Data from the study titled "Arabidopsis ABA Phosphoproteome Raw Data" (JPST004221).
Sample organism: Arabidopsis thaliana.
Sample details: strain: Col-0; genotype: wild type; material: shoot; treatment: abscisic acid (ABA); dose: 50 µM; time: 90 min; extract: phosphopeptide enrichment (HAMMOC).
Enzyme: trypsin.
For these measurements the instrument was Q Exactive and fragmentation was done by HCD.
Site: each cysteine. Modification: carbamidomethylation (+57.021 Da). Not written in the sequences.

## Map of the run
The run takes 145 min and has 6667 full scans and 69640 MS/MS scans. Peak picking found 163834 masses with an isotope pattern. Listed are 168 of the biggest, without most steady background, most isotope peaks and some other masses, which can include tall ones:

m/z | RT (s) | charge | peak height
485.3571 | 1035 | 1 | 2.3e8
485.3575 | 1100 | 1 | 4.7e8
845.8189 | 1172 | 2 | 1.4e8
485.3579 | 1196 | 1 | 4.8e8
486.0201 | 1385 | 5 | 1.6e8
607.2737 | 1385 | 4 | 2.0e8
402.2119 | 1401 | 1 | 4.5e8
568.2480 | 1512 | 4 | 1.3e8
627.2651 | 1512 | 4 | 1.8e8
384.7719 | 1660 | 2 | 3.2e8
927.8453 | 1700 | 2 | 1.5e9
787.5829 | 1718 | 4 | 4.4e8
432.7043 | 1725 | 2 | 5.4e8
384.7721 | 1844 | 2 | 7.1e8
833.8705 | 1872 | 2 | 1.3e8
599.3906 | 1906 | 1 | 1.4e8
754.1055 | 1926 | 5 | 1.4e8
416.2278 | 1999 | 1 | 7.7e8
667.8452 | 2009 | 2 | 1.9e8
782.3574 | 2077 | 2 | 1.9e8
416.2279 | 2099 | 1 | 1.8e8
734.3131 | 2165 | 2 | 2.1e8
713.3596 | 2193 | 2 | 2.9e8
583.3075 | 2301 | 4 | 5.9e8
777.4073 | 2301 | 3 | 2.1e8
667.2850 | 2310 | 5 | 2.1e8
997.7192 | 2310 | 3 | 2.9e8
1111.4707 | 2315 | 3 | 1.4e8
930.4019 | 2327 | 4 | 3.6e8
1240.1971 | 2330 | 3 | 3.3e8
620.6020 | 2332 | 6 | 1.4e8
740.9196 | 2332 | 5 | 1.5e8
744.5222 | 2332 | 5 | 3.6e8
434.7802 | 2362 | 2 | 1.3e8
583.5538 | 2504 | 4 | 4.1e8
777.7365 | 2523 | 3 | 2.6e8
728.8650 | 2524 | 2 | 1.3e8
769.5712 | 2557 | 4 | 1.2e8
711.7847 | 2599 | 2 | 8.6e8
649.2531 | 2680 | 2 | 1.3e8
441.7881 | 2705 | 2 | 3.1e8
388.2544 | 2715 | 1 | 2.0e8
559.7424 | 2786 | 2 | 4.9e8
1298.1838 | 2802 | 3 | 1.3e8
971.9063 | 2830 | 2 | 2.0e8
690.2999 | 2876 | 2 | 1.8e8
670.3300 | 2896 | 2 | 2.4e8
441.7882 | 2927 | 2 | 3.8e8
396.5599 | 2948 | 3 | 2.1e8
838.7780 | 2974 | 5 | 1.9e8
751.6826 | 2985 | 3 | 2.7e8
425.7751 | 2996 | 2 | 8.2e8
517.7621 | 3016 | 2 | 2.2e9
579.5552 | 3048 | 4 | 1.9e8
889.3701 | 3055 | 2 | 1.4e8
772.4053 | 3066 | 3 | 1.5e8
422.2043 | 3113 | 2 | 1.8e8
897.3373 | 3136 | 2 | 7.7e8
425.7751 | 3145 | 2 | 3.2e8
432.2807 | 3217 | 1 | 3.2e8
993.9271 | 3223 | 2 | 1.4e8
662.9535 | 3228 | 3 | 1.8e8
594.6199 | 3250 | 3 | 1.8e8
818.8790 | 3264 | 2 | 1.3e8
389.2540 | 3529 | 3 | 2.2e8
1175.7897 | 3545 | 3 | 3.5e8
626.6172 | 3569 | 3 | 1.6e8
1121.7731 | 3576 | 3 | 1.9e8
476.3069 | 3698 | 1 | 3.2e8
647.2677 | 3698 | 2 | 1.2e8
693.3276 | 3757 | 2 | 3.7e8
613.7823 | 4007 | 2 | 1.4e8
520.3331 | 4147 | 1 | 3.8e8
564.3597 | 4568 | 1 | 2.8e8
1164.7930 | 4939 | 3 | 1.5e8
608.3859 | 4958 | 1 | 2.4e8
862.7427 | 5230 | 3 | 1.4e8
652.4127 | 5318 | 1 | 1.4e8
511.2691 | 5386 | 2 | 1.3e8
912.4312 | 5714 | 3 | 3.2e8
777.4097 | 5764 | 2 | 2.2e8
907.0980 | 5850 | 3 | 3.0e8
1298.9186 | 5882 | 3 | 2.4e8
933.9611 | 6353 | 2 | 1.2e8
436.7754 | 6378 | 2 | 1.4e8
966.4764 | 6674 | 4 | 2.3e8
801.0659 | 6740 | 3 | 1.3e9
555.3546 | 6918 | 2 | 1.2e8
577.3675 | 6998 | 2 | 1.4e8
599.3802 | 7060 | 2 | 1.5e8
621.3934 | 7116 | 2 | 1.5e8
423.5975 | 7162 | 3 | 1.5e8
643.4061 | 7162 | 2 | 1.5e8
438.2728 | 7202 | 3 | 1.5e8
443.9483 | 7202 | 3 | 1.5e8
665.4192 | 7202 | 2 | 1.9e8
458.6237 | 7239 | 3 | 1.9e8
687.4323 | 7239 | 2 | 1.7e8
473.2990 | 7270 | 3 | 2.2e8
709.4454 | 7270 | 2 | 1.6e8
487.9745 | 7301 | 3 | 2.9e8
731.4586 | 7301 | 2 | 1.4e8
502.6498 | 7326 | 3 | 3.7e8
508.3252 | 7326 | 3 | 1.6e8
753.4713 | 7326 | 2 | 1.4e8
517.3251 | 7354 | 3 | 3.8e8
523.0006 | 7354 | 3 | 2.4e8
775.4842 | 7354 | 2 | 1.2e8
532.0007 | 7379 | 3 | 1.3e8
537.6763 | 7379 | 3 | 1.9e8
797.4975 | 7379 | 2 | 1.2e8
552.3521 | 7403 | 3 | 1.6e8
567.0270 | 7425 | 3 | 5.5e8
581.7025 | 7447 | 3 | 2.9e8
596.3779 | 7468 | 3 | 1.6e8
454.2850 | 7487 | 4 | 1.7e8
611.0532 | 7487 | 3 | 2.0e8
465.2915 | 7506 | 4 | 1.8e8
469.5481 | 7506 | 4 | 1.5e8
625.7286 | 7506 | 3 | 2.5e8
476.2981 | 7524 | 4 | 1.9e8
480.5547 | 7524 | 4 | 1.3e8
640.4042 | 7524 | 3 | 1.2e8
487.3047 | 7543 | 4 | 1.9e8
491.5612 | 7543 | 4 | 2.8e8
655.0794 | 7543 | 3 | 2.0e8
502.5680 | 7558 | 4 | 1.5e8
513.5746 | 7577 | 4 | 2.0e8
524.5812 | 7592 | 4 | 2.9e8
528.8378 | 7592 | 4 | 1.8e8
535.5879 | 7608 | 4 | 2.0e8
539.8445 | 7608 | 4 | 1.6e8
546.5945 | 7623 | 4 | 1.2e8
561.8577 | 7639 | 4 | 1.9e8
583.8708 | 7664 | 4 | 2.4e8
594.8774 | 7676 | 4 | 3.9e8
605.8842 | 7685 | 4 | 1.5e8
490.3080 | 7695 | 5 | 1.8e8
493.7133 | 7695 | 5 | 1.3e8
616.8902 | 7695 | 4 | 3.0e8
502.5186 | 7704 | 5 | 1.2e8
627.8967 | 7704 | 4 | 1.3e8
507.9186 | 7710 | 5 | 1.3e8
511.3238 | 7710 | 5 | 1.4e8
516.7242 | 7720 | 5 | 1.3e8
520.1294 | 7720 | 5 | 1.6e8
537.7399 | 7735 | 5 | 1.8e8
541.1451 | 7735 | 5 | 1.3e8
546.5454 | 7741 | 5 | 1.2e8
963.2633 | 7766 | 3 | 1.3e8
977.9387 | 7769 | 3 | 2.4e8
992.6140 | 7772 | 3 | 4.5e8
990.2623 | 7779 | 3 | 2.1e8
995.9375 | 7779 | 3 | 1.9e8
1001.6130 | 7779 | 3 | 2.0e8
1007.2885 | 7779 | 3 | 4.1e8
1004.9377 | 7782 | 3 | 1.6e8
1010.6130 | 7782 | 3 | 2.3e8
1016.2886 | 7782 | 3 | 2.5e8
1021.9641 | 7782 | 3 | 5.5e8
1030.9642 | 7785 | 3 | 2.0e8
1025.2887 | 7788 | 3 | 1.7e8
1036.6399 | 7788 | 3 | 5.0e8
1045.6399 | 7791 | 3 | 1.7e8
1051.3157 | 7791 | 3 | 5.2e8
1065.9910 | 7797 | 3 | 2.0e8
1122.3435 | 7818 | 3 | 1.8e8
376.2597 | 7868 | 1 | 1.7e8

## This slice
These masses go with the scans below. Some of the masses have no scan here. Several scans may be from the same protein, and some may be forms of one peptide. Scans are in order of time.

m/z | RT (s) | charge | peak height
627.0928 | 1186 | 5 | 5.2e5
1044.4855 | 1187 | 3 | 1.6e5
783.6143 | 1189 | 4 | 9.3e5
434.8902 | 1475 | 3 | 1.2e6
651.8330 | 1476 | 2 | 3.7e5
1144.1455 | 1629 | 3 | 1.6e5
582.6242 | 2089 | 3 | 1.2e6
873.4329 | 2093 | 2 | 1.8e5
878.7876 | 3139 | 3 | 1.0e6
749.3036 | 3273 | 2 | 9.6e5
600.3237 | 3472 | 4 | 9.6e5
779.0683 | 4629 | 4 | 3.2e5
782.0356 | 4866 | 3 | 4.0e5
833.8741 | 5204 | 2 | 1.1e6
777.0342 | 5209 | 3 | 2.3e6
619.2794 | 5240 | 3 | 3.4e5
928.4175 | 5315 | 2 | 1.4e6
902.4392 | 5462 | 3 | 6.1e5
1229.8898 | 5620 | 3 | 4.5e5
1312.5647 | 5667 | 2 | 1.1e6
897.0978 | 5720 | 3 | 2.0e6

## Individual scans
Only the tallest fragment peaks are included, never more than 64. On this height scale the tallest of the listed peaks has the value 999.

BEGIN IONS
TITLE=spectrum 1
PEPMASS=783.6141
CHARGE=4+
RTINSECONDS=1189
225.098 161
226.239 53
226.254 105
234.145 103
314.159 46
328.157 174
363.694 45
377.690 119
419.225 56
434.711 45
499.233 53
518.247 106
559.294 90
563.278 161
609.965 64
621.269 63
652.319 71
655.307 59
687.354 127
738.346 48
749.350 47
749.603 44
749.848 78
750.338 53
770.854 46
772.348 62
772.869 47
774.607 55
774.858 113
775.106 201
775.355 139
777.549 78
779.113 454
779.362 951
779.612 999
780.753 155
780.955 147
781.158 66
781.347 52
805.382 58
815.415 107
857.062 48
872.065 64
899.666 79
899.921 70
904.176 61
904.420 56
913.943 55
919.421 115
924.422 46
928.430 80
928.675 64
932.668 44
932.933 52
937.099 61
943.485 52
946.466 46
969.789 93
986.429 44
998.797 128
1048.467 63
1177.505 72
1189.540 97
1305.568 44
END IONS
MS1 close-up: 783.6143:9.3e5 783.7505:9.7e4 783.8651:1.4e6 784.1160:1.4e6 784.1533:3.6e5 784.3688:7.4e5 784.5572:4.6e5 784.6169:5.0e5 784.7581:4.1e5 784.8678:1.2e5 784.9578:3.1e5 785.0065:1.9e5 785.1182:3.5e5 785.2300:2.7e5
Likeliest peptide: HSVGHHVNEEDKELSKQEENNQGSGQSK [very strong]
Source protein: hypothetical protein (AT9943_LOCUS20782, A0A7G2FCA0)
Marked peaks: 225.10 -> b2, 234.15 -> y2, 328.16 -> b6²⁺, 377.69 -> b7²⁺, 419.23 -> y4, 434.71 -> b8²⁺, 499.23 -> b9²⁺, 518.25 -> b5, 563.28 -> y6, 621.27 -> b11²⁺, 652.32 -> b17³⁺, 655.31 -> b6, 738.35 -> b19³⁺, 749.35 -> y27⁴⁺, 749.60 -> y27⁴⁺ M+1, 749.85 -> y27⁴⁺ M+2, 779.11 -> prec-H2O⁴⁺, 779.36 -> prec-NH3⁴⁺, 779.61 -> prec-NH3⁴⁺ M+1, 805.38 -> y8, 857.06 -> b22³⁺, 872.07 -> y23³⁺, 913.94 -> b16²⁺, 919.42 -> y9, 969.79 -> y26³⁺, 998.80 -> y27³⁺, 1048.47 -> y10, 1177.51 -> y11, 1189.54 -> y21²⁺, 1305.57 -> y12

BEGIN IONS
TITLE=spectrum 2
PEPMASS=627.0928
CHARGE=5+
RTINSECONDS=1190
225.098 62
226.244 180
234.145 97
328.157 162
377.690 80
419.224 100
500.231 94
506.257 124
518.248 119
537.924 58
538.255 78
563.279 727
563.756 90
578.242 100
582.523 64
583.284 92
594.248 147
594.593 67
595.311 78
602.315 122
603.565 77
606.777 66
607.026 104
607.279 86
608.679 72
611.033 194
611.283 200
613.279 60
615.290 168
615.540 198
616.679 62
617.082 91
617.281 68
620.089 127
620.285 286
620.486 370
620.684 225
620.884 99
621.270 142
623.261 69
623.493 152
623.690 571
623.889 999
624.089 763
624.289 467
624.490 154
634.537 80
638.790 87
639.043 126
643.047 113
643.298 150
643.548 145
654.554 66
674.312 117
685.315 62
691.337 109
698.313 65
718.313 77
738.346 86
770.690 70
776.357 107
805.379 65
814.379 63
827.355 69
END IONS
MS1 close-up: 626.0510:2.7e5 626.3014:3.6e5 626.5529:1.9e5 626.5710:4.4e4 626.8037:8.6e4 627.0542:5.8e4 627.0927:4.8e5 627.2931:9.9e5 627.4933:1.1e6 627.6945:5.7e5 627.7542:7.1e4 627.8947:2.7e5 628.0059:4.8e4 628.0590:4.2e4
Same neutral mass as scan 1, in a different charge state and at about the same time. Recurring here: that scan's b6²⁺, b7²⁺, b11²⁺, b19³⁺, y2, y4, y6 and y8.
Likeliest peptide: HSVGHHVNEEDKELSKQEENNQGSGQSK [very strong]
Source protein: hypothetical protein (AT9943_LOCUS20782, A0A7G2FCA0)
Marked peaks: 225.10 -> b2, 234.15 -> y2, 328.16 -> b6²⁺, 377.69 -> b7²⁺, 419.22 -> y4, 500.23 -> b13³⁺, 506.26 -> y5, 518.25 -> b5, 537.92 -> b14³⁺, 538.26 -> b14³⁺ M+1, 563.28 -> y6, 563.76 -> b10²⁺, 621.27 -> b11²⁺, 623.49 -> prec-H2O⁵⁺, 623.69 -> prec-NH3⁵⁺, 623.89 -> prec-NH3⁵⁺ M+1, 624.09 -> prec-NH3⁵⁺ M+2, 624.29 -> prec-NH3⁵⁺ M+3, 674.31 -> y7-NH3, 685.32 -> b12²⁺, 691.34 -> y7, 738.35 -> b19³⁺, 776.36 -> b20³⁺, 805.38 -> y8, 814.38 -> b21³⁺

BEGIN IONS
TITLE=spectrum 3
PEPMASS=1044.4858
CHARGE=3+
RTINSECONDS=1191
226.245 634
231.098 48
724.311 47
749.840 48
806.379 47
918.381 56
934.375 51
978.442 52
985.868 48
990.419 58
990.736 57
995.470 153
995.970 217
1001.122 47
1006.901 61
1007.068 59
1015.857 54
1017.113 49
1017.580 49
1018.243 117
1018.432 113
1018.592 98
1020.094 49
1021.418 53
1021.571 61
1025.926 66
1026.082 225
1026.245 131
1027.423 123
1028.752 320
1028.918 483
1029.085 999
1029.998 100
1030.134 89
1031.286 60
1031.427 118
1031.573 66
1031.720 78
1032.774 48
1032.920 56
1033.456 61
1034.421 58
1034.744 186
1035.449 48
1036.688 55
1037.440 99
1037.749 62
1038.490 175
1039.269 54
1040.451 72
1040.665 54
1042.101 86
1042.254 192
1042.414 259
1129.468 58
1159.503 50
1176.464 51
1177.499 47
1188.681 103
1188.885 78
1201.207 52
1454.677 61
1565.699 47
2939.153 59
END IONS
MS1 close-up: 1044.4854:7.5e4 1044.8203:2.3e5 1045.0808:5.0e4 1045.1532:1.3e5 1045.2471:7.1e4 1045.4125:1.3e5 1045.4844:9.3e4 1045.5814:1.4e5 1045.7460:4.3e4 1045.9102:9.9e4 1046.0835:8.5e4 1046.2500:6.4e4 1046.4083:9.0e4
Likeliest peptide: HSVGHHVNEEDKELSKQEENNQGSGQSK [weak]
Source protein: hypothetical protein (AT9943_LOCUS20782, A0A7G2FCA0), if the peptide is right
Marked peaks: 749.84 -> b13²⁺, 806.38 -> b14²⁺, 1031.43 -> y10-NH3, 1038.49 -> prec-H2O³⁺, 1159.50 -> y11-H2O, 1177.50 -> y11

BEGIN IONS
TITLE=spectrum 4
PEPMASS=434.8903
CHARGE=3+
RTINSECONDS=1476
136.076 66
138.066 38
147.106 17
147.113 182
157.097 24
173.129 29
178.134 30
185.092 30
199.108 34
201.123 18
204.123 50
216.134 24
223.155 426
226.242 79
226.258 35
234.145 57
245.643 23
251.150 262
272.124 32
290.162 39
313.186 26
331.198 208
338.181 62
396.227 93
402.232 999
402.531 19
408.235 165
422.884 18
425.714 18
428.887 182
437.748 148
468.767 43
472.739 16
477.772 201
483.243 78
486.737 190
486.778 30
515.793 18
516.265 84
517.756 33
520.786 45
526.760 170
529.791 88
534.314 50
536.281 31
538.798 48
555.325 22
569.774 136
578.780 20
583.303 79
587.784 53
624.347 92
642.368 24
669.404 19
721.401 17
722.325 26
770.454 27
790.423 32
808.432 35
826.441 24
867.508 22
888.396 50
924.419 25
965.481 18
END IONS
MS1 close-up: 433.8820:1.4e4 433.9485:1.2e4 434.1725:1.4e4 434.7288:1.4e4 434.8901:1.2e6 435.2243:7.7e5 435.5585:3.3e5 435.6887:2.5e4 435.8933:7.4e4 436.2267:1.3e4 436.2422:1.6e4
Likeliest peptide: HISPTLRS[Phospho]PSK [very strong]
Source protein: BRI1 kinase inhibitor 1 (BKI1, Q9FMZ0)
Marked peaks: 147.11 -> y1, 157.10 -> y3-H2O²⁺, 173.13 -> int IS-CO, 185.09 -> int SP, 199.11 -> int PT, 201.12 -> int IS, 216.13 -> y2-H2O, 223.16 -> a2, 234.15 -> y2, 251.15 -> b2, 313.19 -> y3-H2O, 331.20 -> y3, 338.18 -> b3, 402.23 -> prec-H3PO4³⁺, 425.71 -> y7-H2O²⁺, 428.89 -> prec-H2O³⁺, 437.75 -> b8-H3PO4²⁺, 477.77 -> y9-H3PO4²⁺, 483.24 -> y8²⁺, 486.74 -> b8²⁺, 517.76 -> y9-H2O²⁺, 526.76 -> y9²⁺, 529.79 -> b10-H3PO4²⁺, 534.31 -> y10-H3PO4²⁺, 536.28 -> b5, 569.77 -> b10-H2O²⁺, 578.78 -> b10²⁺, 583.30 -> y10²⁺, 669.40 -> y6-H3PO4, 770.45 -> y7-H3PO4, 867.51 -> y8-H3PO4, 965.48 -> y8

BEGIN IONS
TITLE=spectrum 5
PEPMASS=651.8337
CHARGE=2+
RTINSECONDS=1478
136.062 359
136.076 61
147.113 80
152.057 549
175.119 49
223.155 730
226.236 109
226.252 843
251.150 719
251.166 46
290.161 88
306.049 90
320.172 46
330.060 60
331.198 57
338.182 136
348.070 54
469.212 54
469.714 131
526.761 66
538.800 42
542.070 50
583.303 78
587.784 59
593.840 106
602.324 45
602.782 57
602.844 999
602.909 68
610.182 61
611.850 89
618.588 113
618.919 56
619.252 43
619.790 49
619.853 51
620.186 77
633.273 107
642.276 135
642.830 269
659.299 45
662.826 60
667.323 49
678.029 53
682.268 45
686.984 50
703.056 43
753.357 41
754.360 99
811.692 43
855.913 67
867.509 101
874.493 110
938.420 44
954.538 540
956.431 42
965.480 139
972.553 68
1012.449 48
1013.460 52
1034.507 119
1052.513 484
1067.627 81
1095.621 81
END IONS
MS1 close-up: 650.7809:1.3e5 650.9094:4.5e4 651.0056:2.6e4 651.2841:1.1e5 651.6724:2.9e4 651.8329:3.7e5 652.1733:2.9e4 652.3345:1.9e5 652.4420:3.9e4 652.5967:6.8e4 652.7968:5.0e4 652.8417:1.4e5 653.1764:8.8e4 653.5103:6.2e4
Same neutral mass as scan 4, in a different charge state and at about the same time. Shared peaks include that scan's b2, b3, y1, y3, y8, y9²⁺ and y10²⁺.
Likeliest peptide: HISPTLRS[Phospho]PSK [moderate]; HISPTLRSPS[Phospho]K [very weak]; HISPT[Phospho]LRSPSK [very weak]
Source protein: BRI1 kinase inhibitor 1 (BKI1, Q9FMZ0)
Marked peaks for the first candidate: 147.11 -> y1, 223.16 -> a2, 251.15 -> b2, 320.17 -> b3-H2O, 331.20 -> y3, 338.18 -> b3, 526.76 -> y9²⁺, 583.30 -> y10²⁺, 602.84 -> prec-H3PO4²⁺, 642.83 -> prec-H2O²⁺, 867.51 -> y8-H3PO4, 874.49 -> b8-H3PO4, 954.54 -> y9-H3PO4, 965.48 -> y8, 1034.51 -> y9-H2O, 1052.51 -> y9, 1067.63 -> y10-H3PO4

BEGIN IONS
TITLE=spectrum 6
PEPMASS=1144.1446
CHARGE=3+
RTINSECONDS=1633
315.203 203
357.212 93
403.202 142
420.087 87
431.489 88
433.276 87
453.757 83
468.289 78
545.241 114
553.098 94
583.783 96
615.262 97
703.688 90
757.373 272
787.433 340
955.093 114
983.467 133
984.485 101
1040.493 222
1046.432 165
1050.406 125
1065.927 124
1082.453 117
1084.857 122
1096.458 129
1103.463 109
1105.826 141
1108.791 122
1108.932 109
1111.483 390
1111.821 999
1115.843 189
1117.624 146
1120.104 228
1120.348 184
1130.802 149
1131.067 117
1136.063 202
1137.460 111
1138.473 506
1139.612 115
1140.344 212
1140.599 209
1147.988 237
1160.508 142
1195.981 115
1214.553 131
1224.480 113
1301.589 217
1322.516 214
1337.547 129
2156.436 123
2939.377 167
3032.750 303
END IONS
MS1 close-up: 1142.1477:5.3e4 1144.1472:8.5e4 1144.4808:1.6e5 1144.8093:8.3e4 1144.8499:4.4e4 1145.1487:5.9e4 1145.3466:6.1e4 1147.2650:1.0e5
Likeliest peptide: KVESSQKPESDSEGES[Phospho]ESESSSGPEPESEPAK [very weak]; KVESSQKPESDSEGESES[Phospho]ESSSGPEPESEPAK [very weak]; KVESSQKPES[Phospho]DSEGESESESSSGPEPESEPAK [very weak]; KVESSQKPESDS[Phospho]EGESESESSSGPEPESEPAK [very weak]
Source protein: GLABROUS1 enhancer-binding protein-like (GEBPL, Q9SB42)
Marked peaks for the first candidate: 315.20 -> y3, 357.21 -> b3, 757.37 -> y7, 787.43 -> b7, 983.47 -> y9, 1040.49 -> y10, 1103.46 -> b21-H3PO4²⁺, 1108.93 -> b20²⁺, 1111.48 -> prec-H3PO4³⁺, 1111.82 -> prec-H3PO4³⁺ M+1, 1138.47 -> prec-NH3³⁺, 1195.98 -> b22²⁺, 1214.55 -> y12, 1224.48 -> b23²⁺, 1301.59 -> y13, 1322.52 -> y25²⁺, 1337.55 -> b25²⁺

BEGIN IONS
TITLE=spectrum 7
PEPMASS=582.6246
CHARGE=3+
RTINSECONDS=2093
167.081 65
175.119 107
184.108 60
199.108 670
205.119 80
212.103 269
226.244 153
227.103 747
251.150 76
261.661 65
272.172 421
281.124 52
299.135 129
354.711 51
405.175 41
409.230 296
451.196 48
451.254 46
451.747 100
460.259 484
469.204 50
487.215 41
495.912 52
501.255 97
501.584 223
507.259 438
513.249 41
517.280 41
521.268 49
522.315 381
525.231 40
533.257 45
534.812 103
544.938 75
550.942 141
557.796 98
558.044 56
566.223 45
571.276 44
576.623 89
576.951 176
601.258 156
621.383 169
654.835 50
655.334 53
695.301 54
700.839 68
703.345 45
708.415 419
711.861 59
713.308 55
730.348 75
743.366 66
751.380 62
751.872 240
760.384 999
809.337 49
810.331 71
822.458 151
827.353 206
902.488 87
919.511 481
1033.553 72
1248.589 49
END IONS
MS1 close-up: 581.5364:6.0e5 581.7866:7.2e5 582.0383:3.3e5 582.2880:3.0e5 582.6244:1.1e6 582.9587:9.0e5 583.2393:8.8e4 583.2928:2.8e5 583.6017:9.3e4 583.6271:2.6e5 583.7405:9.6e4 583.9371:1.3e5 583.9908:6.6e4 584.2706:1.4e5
Likeliest peptide: PEPNSSTNPNSVIHPR [very strong]
Source protein: TBCC domain-containing protein 1 (AXX17_At3g52470, A0A178VHF8)
Marked peaks: 175.12 -> y1, 184.11 -> int PN-CO, 199.11 -> a2, 205.12 -> y3²⁺, 212.10 -> int PN, 227.10 -> b2, 251.15 -> int IH, 261.66 -> y4²⁺, 272.17 -> y2, 281.12 -> int PNS-H2O, 299.14 -> int PNS, 354.71 -> y6²⁺, 409.23 -> y3, 451.25 -> y8-H2O²⁺, 451.75 -> y8-NH3²⁺, 460.26 -> y8²⁺, 487.22 -> int PNSST, 507.26 -> y14³⁺, 517.28 -> y9²⁺, 522.32 -> y4, 525.23 -> b5, 576.62 -> prec-H2O³⁺, 576.95 -> prec-NH3³⁺, 601.26 -> int PNSSTN, 621.38 -> y5, 654.84 -> y12²⁺, 655.33 -> y12²⁺ M+1, 695.30 -> b7-H2O, 703.35 -> y13-NH3²⁺, 708.42 -> y6, 711.86 -> y13²⁺, 713.31 -> b7, 751.38 -> y14-H2O²⁺, 751.87 -> y14-NH3²⁺, 760.38 -> y14²⁺, 809.34 -> b8-H2O, 810.33 -> b8-NH3, 822.46 -> y7, 827.35 -> b8, 902.49 -> y8-NH3, 919.51 -> y8, 1033.55 -> y9

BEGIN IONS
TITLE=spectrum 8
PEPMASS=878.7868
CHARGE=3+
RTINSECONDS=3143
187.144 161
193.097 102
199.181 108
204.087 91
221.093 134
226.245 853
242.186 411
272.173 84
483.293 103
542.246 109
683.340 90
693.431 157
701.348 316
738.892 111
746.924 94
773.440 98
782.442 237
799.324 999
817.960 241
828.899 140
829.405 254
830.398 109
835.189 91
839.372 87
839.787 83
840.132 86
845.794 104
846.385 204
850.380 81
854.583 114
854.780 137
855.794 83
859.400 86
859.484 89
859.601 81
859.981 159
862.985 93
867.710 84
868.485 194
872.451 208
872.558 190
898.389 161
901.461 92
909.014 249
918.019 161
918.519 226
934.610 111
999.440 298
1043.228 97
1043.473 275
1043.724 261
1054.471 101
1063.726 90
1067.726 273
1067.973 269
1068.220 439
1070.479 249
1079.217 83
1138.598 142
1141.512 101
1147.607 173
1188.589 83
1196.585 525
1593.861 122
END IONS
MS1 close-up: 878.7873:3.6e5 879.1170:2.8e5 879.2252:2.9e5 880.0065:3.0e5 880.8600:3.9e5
Likeliest peptide: LKPVGTKPIPETSGSAATVPES[Phospho]STAK as its M+1 isotope [weak]; LKPVGTKPIPETSGSAATVPESS[Phospho]TAK as its M+1 isotope [very weak]; LKPVGTKPIPETSGSAATVPESST[Phospho]AK as its M+1 isotope [very weak]
Source protein: GLABROUS1 enhancer-binding protein-like (GEBPL, Q9SB42)
Marked peaks for the first candidate: 242.19 -> b2, 483.29 -> int PVGTK, 701.35 -> y7-H3PO4, 746.92 -> b15²⁺, 773.44 -> b16-H2O²⁺, 782.44 -> b16²⁺, 799.32 -> y7, 817.96 -> b17²⁺, 845.79 -> prec-H3PO4³⁺, 850.38 -> y17²⁺, 859.48 -> b18-H2O²⁺, 859.98 -> b18-H2O²⁺ M+1, 868.49 -> b18²⁺, 872.45 -> prec-H2O³⁺, 898.39 -> y8, 901.46 -> y9-H3PO4, 909.01 -> b19-H2O²⁺, 918.02 -> b19²⁺, 918.52 -> b19²⁺ M+1, 934.61 -> b9, 999.44 -> y9, 1070.48 -> y10, 1141.51 -> y11, 1147.61 -> y24-H3PO4²⁺, 1196.59 -> y24²⁺

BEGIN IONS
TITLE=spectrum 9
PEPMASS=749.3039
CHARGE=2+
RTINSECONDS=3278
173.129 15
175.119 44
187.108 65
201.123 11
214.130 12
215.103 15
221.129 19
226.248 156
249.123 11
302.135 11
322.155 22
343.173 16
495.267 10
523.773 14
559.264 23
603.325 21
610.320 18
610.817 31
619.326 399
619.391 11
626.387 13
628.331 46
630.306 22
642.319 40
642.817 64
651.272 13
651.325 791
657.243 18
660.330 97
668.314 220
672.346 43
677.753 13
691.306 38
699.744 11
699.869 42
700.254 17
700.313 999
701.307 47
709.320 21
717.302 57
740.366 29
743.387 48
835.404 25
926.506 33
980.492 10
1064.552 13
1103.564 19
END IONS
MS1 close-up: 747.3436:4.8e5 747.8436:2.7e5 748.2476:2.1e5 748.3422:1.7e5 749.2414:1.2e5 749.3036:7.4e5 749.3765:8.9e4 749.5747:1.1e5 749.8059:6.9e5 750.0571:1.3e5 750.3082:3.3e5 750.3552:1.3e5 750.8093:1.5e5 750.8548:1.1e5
Likeliest peptide: RGELFS[Phospho]APAS[Phospho]M[Oxidation]R [very strong]
Source protein: BRI1 kinase inhibitor 1 (BKI1, Q9FMZ0)
Marked peaks: 175.12 -> y1, 214.13 -> b2, 322.16 -> y2, 343.17 -> b3, 559.26 -> y5-H3PO4, 603.33 -> b5, 630.31 -> y6-H3PO4, 657.24 -> y5, 672.35 -> b6-H3PO4, 700.31 -> prec-H3PO4²⁺, 717.30 -> prec-CH4SO²⁺, 743.39 -> b7-H3PO4

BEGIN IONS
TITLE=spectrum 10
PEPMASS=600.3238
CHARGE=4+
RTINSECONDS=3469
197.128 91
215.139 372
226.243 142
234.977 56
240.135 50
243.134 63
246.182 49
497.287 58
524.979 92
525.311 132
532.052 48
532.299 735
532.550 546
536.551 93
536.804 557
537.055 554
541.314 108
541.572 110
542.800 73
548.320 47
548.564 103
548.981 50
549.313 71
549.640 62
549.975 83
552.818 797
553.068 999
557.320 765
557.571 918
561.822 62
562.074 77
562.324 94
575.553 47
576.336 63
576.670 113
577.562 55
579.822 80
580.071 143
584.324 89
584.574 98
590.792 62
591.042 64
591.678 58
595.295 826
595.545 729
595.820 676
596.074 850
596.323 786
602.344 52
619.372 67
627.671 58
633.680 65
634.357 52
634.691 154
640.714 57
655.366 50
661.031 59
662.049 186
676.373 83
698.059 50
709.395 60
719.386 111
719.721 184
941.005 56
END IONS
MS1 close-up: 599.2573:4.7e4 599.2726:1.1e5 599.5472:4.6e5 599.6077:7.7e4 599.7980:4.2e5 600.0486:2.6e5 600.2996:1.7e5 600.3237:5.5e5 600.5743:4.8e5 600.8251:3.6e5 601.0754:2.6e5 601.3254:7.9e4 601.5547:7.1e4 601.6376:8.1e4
Likeliest peptide: no peptide assigned

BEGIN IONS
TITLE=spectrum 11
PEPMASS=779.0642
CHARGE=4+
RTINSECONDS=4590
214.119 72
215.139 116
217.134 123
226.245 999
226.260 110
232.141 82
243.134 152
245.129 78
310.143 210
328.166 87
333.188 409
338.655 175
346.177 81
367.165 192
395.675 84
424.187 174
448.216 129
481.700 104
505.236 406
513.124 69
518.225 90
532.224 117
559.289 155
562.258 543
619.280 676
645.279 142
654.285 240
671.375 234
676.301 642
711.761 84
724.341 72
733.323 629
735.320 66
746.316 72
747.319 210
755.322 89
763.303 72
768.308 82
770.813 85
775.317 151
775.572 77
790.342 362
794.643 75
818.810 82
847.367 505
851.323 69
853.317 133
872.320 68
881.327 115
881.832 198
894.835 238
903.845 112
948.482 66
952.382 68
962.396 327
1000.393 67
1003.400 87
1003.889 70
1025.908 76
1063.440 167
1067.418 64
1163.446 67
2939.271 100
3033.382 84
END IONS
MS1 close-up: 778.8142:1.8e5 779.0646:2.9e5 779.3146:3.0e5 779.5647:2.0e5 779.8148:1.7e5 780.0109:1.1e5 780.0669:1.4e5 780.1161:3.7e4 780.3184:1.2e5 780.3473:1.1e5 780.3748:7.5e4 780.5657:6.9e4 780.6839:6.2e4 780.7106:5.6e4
Likeliest peptide: no peptide assigned

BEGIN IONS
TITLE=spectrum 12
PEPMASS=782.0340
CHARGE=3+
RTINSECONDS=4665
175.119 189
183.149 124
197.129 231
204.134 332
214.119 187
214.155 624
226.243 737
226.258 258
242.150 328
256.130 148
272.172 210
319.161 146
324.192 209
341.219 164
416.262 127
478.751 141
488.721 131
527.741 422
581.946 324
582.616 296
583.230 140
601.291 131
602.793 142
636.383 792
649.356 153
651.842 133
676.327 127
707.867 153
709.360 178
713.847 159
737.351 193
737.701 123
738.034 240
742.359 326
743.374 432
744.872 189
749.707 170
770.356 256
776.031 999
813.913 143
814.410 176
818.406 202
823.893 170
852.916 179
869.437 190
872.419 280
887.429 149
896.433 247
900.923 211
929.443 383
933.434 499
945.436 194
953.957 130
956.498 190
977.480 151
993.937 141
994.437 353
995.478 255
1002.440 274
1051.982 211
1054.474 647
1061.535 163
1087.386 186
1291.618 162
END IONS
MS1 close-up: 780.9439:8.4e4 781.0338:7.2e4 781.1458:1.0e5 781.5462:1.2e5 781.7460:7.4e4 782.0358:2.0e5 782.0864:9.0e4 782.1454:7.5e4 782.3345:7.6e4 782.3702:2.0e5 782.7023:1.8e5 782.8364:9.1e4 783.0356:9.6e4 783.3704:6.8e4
Likeliest peptide: QLVNSS[Phospho]FADLQKPQM[Oxidation]ELDGK [strong]; QLVNS[Phospho]SFADLQKPQM[Oxidation]ELDGK [very weak]
Source protein: Delta-1-pyrroline-5-carboxylate synthase B (P5CSB, P54888)
Marked peaks for the first candidate: 204.13 -> y2, 214.16 -> a2, 242.15 -> b2, 319.16 -> y3, 324.19 -> b3-NH3, 341.22 -> b3, 651.84 -> y11²⁺, 709.36 -> y12²⁺, 744.87 -> y13²⁺, 776.03 -> prec-H2O³⁺, 818.41 -> y14²⁺, 852.92 -> y15-H3PO4²⁺, 869.44 -> y8-CH4SO, 896.43 -> y16-H3PO4²⁺, 933.43 -> y8, 993.94 -> y17-NH3²⁺, 1002.44 -> y17²⁺, 1051.98 -> y18²⁺, 1061.54 -> y9

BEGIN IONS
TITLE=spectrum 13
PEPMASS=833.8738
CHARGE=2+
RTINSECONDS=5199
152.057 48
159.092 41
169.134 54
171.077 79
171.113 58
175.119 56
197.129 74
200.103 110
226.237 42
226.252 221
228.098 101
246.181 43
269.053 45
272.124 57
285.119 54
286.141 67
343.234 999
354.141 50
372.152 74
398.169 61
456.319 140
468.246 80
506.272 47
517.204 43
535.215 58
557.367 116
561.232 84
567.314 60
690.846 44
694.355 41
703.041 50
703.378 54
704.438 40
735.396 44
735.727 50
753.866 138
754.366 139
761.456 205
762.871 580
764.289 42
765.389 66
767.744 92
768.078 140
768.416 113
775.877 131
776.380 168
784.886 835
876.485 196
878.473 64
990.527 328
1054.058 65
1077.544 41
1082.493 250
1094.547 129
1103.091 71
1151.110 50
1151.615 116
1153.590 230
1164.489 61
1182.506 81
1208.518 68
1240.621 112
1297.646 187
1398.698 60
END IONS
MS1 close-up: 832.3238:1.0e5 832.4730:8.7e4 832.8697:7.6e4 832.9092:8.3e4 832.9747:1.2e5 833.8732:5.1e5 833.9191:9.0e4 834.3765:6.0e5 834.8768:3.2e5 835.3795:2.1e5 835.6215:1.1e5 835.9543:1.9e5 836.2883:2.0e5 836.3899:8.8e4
Likeliest peptide: TS[Phospho]TGSYNDGFTLPVK [moderate]; T[Phospho]STGSYNDGFTLPVK [very weak]
Source protein: BRI1 kinase inhibitor 1 (BKI1, Q9FMZ0)
Marked peaks for the first candidate: 169.13 -> int PV-CO, 171.08 -> b2-H3PO4, 197.13 -> int PV, 246.18 -> y2, 269.05 -> b2, 272.12 -> b3-H3PO4, 343.23 -> y3, 456.32 -> y4, 557.37 -> y5, 690.85 -> y13-H2O²⁺, 704.44 -> y6, 761.46 -> y7, 784.89 -> prec-H3PO4²⁺, 876.49 -> y8, 990.53 -> y9, 1153.59 -> y10, 1240.62 -> y11, 1297.65 -> y12, 1398.70 -> y13

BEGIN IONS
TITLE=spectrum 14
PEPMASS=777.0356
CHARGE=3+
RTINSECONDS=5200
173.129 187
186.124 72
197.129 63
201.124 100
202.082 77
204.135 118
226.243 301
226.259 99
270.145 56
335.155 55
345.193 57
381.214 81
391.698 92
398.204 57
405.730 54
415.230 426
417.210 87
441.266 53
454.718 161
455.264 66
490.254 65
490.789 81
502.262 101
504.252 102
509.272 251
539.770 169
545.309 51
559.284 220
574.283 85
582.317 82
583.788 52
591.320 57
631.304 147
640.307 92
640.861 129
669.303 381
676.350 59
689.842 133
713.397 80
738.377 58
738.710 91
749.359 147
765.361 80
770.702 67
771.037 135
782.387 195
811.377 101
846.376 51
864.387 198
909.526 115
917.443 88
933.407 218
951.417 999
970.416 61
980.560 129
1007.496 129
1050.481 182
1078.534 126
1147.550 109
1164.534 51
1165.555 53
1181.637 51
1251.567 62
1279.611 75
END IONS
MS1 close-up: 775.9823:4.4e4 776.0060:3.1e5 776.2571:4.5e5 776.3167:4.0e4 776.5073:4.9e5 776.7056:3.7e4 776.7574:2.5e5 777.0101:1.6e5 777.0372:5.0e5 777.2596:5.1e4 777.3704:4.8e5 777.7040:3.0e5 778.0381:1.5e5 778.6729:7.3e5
Likeliest peptide: QLVNS[Phospho]SFADLQKPQMELDGK as its M+1 isotope [very weak]; QLVNSS[Phospho]FADLQKPQMELDGK as its M+1 isotope [very weak]
Source protein: Delta-1-pyrroline-5-carboxylate synthase B (P5CSB, P54888), if the peptide is right
Marked peaks for the first candidate: 186.12 -> y2-H2O, 204.14 -> y2, 455.26 -> b4, 770.70 -> prec-H2O³⁺, 771.04 -> prec-NH3³⁺, 917.44 -> y8

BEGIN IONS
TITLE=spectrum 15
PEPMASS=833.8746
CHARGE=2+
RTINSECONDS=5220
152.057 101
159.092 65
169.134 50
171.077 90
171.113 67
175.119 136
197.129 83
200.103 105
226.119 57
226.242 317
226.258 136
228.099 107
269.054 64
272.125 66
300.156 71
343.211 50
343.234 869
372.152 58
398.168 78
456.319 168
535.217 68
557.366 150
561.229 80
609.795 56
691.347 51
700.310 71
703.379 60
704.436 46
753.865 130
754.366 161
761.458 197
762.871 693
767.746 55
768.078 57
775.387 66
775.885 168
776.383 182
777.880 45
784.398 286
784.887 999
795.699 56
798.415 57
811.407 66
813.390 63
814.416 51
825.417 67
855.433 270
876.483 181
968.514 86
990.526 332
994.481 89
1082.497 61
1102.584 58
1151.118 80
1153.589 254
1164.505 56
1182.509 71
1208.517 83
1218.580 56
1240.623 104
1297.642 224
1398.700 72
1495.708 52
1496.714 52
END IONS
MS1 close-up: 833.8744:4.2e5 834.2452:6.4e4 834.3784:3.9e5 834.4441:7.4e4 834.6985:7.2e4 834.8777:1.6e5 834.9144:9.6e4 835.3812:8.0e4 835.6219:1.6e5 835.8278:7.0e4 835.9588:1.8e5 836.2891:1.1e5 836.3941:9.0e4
Likeliest peptide: TS[Phospho]TGSYNDGFTLPVK [moderate]; T[Phospho]STGSYNDGFTLPVK [very weak]
Source protein: BRI1 kinase inhibitor 1 (BKI1, Q9FMZ0)
Marked peaks for the first candidate: 169.13 -> int PV-CO, 171.08 -> b2-H3PO4, 197.13 -> int PV, 269.05 -> b2, 272.13 -> b3-H3PO4, 343.23 -> y3, 456.32 -> y4, 557.37 -> y5, 704.44 -> y6, 761.46 -> y7, 784.89 -> prec-H3PO4²⁺, 876.48 -> y8, 990.53 -> y9, 1153.59 -> y10, 1240.62 -> y11, 1297.64 -> y12, 1398.70 -> y13

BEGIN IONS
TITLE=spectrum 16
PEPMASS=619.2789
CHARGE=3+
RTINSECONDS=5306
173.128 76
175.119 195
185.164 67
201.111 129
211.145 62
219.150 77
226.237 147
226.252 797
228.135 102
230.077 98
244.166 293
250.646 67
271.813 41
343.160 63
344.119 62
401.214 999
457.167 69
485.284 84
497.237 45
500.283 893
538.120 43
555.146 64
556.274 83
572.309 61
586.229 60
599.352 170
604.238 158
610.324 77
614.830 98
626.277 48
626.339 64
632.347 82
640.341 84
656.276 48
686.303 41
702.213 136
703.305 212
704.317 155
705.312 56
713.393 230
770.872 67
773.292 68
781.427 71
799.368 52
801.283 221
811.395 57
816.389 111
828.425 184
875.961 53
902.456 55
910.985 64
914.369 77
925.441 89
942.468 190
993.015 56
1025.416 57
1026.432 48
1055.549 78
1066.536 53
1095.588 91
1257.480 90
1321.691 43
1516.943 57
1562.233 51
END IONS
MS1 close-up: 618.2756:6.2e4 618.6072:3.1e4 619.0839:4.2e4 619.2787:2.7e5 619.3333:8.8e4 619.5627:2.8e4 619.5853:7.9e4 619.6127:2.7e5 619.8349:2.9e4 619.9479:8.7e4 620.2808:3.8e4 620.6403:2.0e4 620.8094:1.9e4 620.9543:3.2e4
Likeliest peptide: S[Phospho]NSGEFVLNDNVVPER [moderate]; SNS[Phospho]GEFVLNDNVVPER [very weak]
Source protein: Alpha/beta-Hydrolases superfamily protein (At5g37710, F4K8L2)
Marked peaks for the first candidate: 175.12 -> y1, 201.11 -> y3²⁺, 228.14 -> int LN, 230.08 -> int ND, 250.65 -> y4²⁺, 343.16 -> int LND, 344.12 -> int NDN, 401.21 -> y3, 457.17 -> b5-H3PO4, 500.28 -> y4, 538.12 -> b5-NH3, 555.15 -> b5, 599.35 -> y5, 604.24 -> b6-H3PO4, 702.21 -> b6, 703.31 -> b7-H3PO4, 713.39 -> y6, 773.29 -> a7, 801.28 -> b7, 811.40 -> y7-NH3, 816.39 -> b8-H3PO4, 828.43 -> y7, 914.37 -> b8, 925.44 -> y8-NH3, 942.47 -> y8, 1055.55 -> y9, 1257.48 -> b11

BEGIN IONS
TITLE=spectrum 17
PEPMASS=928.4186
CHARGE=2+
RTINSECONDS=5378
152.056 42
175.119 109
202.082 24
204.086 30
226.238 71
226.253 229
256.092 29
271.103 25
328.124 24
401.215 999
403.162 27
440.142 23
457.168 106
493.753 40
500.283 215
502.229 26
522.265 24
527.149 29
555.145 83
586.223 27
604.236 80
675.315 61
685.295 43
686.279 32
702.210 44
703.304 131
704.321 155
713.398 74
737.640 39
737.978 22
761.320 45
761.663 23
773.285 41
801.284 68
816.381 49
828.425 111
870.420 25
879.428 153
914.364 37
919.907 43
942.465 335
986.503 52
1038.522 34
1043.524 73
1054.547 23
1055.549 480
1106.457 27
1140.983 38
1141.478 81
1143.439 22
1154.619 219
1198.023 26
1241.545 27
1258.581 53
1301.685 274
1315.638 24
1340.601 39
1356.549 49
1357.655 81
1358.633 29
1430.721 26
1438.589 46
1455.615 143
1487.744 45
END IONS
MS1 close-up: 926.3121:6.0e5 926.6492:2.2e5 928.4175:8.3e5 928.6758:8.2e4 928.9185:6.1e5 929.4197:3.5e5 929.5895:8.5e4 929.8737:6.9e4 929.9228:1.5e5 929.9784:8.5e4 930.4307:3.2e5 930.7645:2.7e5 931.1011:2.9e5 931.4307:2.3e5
Likeliest peptide: SNS[Phospho]GEFVLNDNVVPER [moderate]; S[Phospho]NSGEFVLNDNVVPER [very weak]
Source protein: Alpha/beta-Hydrolases superfamily protein (At5g37710, F4K8L2)
Marked peaks for the first candidate: 175.12 -> y1, 202.08 -> b2, 271.10 -> b3-H3PO4, 328.12 -> b4-H3PO4, 401.22 -> y3, 457.17 -> b5-H3PO4, 500.28 -> y4, 527.15 -> a5, 555.15 -> b5, 604.24 -> b6-H3PO4, 702.21 -> b6, 703.30 -> b7-H3PO4, 713.40 -> y6, 773.29 -> a7, 801.28 -> b7, 816.38 -> b8-H3PO4, 828.43 -> y7, 879.43 -> prec-H3PO4²⁺, 914.36 -> b8, 919.91 -> prec-NH3²⁺, 942.47 -> y8, 1038.52 -> y9-NH3, 1055.55 -> y9, 1143.44 -> b10, 1154.62 -> y10, 1258.58 -> b12-H3PO4, 1301.69 -> y11, 1356.55 -> b12, 1430.72 -> y12, 1438.59 -> b13-NH3, 1455.62 -> b13, 1487.74 -> y13

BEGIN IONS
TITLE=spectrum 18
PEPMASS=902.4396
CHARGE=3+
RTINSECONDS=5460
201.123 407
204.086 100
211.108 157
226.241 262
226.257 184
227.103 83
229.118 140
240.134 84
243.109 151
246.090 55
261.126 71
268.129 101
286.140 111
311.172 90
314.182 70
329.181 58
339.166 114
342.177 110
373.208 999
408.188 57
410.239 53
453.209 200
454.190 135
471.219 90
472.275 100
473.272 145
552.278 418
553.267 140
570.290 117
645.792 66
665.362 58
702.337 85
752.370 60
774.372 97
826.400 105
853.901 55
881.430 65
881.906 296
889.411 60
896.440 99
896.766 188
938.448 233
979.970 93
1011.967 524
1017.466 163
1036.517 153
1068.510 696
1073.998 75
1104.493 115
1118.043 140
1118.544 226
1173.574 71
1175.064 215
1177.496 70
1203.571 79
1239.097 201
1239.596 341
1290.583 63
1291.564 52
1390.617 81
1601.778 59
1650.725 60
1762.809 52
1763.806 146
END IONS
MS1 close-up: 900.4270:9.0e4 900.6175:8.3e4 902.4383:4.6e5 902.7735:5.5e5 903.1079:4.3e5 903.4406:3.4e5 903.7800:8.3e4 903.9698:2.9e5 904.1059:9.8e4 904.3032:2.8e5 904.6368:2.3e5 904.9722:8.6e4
Likeliest peptide: EVGANVIM[Oxidation]ISQASSEHSVCFAVPEK [very strong]
Source protein: Bifunctional aspartokinase/homoserine dehydrogenase 1, chloroplastic (AKHSDH1, Q9SA18)
Marked peaks: 201.12 -> a2, 211.11 -> b2-H2O, 227.10 -> int PE, 229.12 -> b2, 243.11 -> int GAN, 261.13 -> int IM[Oxidation], 268.13 -> b3-H2O, 286.14 -> b3, 311.17 -> int ISQ-H2O, 329.18 -> int ISQ, 339.17 -> b4-H2O, 342.18 -> int VGAN, 373.21 -> y3, 453.21 -> b5-H2O, 454.19 -> b5-NH3, 471.22 -> b5, 472.28 -> y4, 552.28 -> b6-H2O, 553.27 -> b6-NH3, 570.29 -> b6, 665.36 -> b7-H2O, 826.40 -> y23³⁺, 881.91 -> y16²⁺, 896.44 -> prec-H2O³⁺, 896.77 -> prec-NH3³⁺, 938.45 -> y17²⁺, 979.97 -> y18-CH4SO²⁺, 1011.97 -> y18²⁺, 1036.52 -> y9, 1068.51 -> y19²⁺, 1118.04 -> y20²⁺, 1118.54 -> y20²⁺ M+1, 1173.57 -> y10, 1175.06 -> y21²⁺, 1239.10 -> y23²⁺, 1239.60 -> y23²⁺ M+1, 1762.81 -> y16

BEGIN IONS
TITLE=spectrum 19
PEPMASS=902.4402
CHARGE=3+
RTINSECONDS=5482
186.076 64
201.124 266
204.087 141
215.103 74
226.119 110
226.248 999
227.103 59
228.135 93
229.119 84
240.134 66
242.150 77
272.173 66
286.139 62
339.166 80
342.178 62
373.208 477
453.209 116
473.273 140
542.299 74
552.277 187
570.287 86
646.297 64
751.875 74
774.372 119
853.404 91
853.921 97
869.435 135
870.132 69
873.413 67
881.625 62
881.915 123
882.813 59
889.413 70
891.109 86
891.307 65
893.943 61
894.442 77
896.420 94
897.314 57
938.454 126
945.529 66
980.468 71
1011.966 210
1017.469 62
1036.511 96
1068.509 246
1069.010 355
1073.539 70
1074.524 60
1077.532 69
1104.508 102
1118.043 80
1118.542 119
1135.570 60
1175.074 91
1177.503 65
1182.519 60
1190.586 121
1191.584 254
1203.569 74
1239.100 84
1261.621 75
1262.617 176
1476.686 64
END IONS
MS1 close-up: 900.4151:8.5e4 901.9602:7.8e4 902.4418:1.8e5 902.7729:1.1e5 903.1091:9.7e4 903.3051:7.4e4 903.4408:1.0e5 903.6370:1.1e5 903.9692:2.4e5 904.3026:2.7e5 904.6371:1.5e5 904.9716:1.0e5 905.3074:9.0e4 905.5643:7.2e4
Same precursor as scan 18 and at about the same time. The peaks in common include that scan's y9, y16²⁺, y17²⁺, y18²⁺, y19²⁺, y20²⁺, y21²⁺ and y23²⁺.
Likeliest peptide: EVGANVIM[Oxidation]ISQASSEHSVCFAVPEK [very strong]
Source protein: Bifunctional aspartokinase/homoserine dehydrogenase 1, chloroplastic (AKHSDH1, Q9SA18)
Marked peaks: 201.12 -> a2, 228.14 -> int VGA, 229.12 -> b2, 286.14 -> b3, 339.17 -> b4-H2O, 342.18 -> int VGAN, 373.21 -> y3, 453.21 -> b5-H2O, 552.28 -> b6-H2O, 570.29 -> b6, 774.37 -> y14²⁺, 881.92 -> y16²⁺, 896.42 -> prec-H2O³⁺, 938.45 -> y17²⁺, 1011.97 -> y18²⁺, 1036.51 -> y9, 1068.51 -> y19²⁺, 1069.01 -> y19²⁺ M+1, 1118.04 -> y20²⁺, 1118.54 -> y20²⁺ M+1, 1175.07 -> y21²⁺, 1239.10 -> y23²⁺, 1476.69 -> y13

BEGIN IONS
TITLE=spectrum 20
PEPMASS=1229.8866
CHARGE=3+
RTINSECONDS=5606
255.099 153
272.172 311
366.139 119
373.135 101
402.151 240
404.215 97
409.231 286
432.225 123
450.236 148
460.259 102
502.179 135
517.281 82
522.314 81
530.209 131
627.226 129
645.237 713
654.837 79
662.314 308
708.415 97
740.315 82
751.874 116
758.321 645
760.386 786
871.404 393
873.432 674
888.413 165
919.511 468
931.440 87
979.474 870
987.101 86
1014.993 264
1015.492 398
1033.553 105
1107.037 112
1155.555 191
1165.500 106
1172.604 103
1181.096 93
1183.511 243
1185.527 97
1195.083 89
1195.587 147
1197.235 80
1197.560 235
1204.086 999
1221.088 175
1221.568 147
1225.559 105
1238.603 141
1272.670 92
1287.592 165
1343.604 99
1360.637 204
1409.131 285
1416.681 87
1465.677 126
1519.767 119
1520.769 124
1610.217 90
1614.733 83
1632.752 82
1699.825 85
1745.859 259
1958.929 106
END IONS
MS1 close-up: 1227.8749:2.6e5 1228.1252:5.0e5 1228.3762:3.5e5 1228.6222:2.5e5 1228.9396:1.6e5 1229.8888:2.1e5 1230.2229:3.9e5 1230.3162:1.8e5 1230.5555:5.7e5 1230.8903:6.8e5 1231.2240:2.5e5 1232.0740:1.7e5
Relative to scan 7, this peptide measures about 1941.79 Da heavier. Shared peaks include scan 7's y4, y6, y8, y8²⁺, y9, y9²⁺, y12²⁺ and y14²⁺.
Likeliest peptide: [Acetyl]-TEEQDLIDQS[Phospho]PPPSAPDPEPNSSTNPNSVIHPR [very strong]
Source protein: TBCC domain-containing protein 1 (AXX17_At3g52470, A0A178VHF8)
Marked peaks: 255.10 -> b2-H2O, 272.17 -> y2, 373.14 -> int EQD, 402.15 -> b3, 409.23 -> y3, 450.24 -> int PPPSA, 460.26 -> y8²⁺, 502.18 -> int EEQD, 517.28 -> y9²⁺, 522.31 -> y4, 530.21 -> b4, 627.23 -> b5-H2O, 645.24 -> b5, 654.84 -> y12²⁺, 708.42 -> y6, 740.32 -> b6-H2O, 751.87 -> y14-NH3²⁺, 758.32 -> b6, 760.39 -> y14²⁺, 871.40 -> b7, 873.43 -> y16²⁺, 919.51 -> y8, 979.47 -> y18²⁺, 1014.99 -> y19²⁺, 1015.49 -> y19²⁺ M+1, 1033.55 -> y9, 1107.04 -> y21²⁺, 1155.56 -> y22²⁺, 1183.51 -> b10-H3PO4, 1195.08 -> y23-H2O²⁺, 1195.59 -> y23-H2O²⁺ M+1, 1197.24 -> prec-H3PO4³⁺, 1197.56 -> prec-H3PO4³⁺ M+1, 1204.09 -> y23²⁺, 1238.60 -> y24-H3PO4²⁺, 1287.59 -> y24²⁺, 1409.13 -> y26²⁺, 1416.68 -> y27-H3PO4²⁺, 1465.68 -> y27²⁺, 1519.77 -> y14, 1520.77 -> y14 M+1, 1632.75 -> b15-H3PO4, 1745.86 -> y16

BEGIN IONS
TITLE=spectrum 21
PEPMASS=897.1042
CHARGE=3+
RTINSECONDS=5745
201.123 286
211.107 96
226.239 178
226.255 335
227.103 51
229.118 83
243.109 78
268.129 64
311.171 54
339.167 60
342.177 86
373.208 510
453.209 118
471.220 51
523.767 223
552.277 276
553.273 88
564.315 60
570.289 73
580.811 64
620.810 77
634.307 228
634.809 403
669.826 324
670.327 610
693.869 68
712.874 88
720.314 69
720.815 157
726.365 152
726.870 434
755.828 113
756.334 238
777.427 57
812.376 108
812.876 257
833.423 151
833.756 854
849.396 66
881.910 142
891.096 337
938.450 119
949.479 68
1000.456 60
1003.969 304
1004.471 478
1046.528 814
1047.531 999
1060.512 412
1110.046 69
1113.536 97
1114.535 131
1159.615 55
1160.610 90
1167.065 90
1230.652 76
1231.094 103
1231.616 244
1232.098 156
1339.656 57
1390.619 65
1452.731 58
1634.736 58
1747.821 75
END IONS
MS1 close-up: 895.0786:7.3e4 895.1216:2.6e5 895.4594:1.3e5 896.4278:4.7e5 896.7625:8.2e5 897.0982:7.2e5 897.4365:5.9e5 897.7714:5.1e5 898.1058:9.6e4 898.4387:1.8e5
Compared with scan 18, this peptide measures about 16.01 Da lighter. The peaks in common include that scan's b2, b5, b6, y3, y16²⁺ and y17²⁺. Moved by the same mass, divided by the ion's charge: scan 18's y18²⁺ to 1003.97, y19²⁺ to 1060.51, y20²⁺ to 1110.05, y21²⁺ to 1167.07, y23²⁺ to 1231.09.
Likeliest peptide: EVGANVIMISQASSEHSVCFAVPEK [strong]
Source protein: Bifunctional aspartokinase/homoserine dehydrogenase 1, chloroplastic (AKHSDH1, Q9SA18)
Marked peaks: 201.12 -> a2, 211.11 -> b2-H2O, 229.12 -> b2, 243.11 -> int GAN, 268.13 -> b3-H2O, 339.17 -> b4-H2O, 342.18 -> int VGAN, 373.21 -> y3, 453.21 -> b5-H2O, 471.22 -> b5, 552.28 -> b6-H2O, 570.29 -> b6, 881.91 -> y16²⁺, 891.10 -> prec-H2O³⁺, 938.45 -> y17²⁺, 949.48 -> y8, 1000.46 -> b19²⁺, 1003.97 -> y18²⁺, 1004.47 -> y18²⁺ M+1, 1060.51 -> y19²⁺, 1110.05 -> y20²⁺, 1167.07 -> y21²⁺, 1231.09 -> y23²⁺

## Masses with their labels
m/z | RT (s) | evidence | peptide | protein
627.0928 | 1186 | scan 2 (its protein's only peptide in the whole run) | HSVGHHVNEEDKELSKQEENNQGSGQSK | hypothetical protein (A0A7G2FCA0) (rests on one peptide)
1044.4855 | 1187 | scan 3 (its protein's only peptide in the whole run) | HSVGHHVNEEDKELSKQEENNQGSGQSK (uncertain) | hypothetical protein (A0A7G2FCA0), if the peptide is right (rests on one peptide)
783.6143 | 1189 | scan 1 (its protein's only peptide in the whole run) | HSVGHHVNEEDKELSKQEENNQGSGQSK | hypothetical protein (A0A7G2FCA0) (rests on one peptide)
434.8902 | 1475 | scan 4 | HISPTLRS[Phospho]PSK | BKI1
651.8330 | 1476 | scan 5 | HISPTLRS[Phospho]PSK (site uncertain) | BKI1
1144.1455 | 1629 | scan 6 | KVESSQKPESDSEGES[Phospho]ESESSSGPEPESEPAK (site uncertain) | GEBPL
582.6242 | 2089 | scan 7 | PEPNSSTNPNSVIHPR | TBCC domain-containing protein 1 (A0A178VHF8)
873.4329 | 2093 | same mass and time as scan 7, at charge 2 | PEPNSSTNPNSVIHPR | TBCC domain-containing protein 1 (A0A178VHF8)
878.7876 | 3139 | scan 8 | LKPVGTKPIPETSGSAATVPES[Phospho]STAK as its M+1 isotope (site uncertain) | GEBPL
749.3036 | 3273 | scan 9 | RGELFS[Phospho]APAS[Phospho]M[Oxidation]R | BKI1
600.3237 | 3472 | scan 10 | not assigned | -
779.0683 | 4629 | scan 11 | not assigned | -
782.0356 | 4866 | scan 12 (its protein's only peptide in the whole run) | QLVNSS[Phospho]FADLQKPQM[Oxidation]ELDGK (site uncertain) | P5CSB (rests on one peptide)
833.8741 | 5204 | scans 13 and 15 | TS[Phospho]TGSYNDGFTLPVK (site uncertain) | BKI1
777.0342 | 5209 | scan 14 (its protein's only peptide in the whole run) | QLVNS[Phospho]SFADLQKPQMELDGK as its M+1 isotope (only a guess) | P5CSB, if the peptide is right (rests on one peptide)
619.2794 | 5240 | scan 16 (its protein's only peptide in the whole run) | S[Phospho]NSGEFVLNDNVVPER (site uncertain) | Alpha/beta-Hydrolases superfamily protein (F4K8L2) (rests on one peptide)
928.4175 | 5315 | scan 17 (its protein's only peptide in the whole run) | SNS[Phospho]GEFVLNDNVVPER (site uncertain) | Alpha/beta-Hydrolases superfamily protein (F4K8L2) (rests on one peptide)
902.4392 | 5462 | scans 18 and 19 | EVGANVIM[Oxidation]ISQASSEHSVCFAVPEK | AKHSDH1
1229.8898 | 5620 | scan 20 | [Acetyl]-TEEQDLIDQS[Phospho]PPPSAPDPEPNSSTNPNSVIHPR | TBCC domain-containing protein 1 (A0A178VHF8)
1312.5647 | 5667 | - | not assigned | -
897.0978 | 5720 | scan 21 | EVGANVIMISQASSEHSVCFAVPEK | AKHSDH1

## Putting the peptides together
- Scans 4, 5, 9, 13 and 15: 3 peptides of BRI1 kinase inhibitor 1 (BKI1, Q9FMZ0). These scans cover residues 56-66, 108-122 and 265-276 of its 337 residues.
- Scans 6 and 8: 2 peptides of GLABROUS1 enhancer-binding protein-like (GEBPL, Q9SB42). These scans cover residues 38-69 and 73-98 of its 368 residues.
- Scans 7 and 20: 2 peptides of TBCC domain-containing protein 1 (AXX17_At3g52470, A0A178VHF8). These scans cover residues 2-34 of its 880 residues.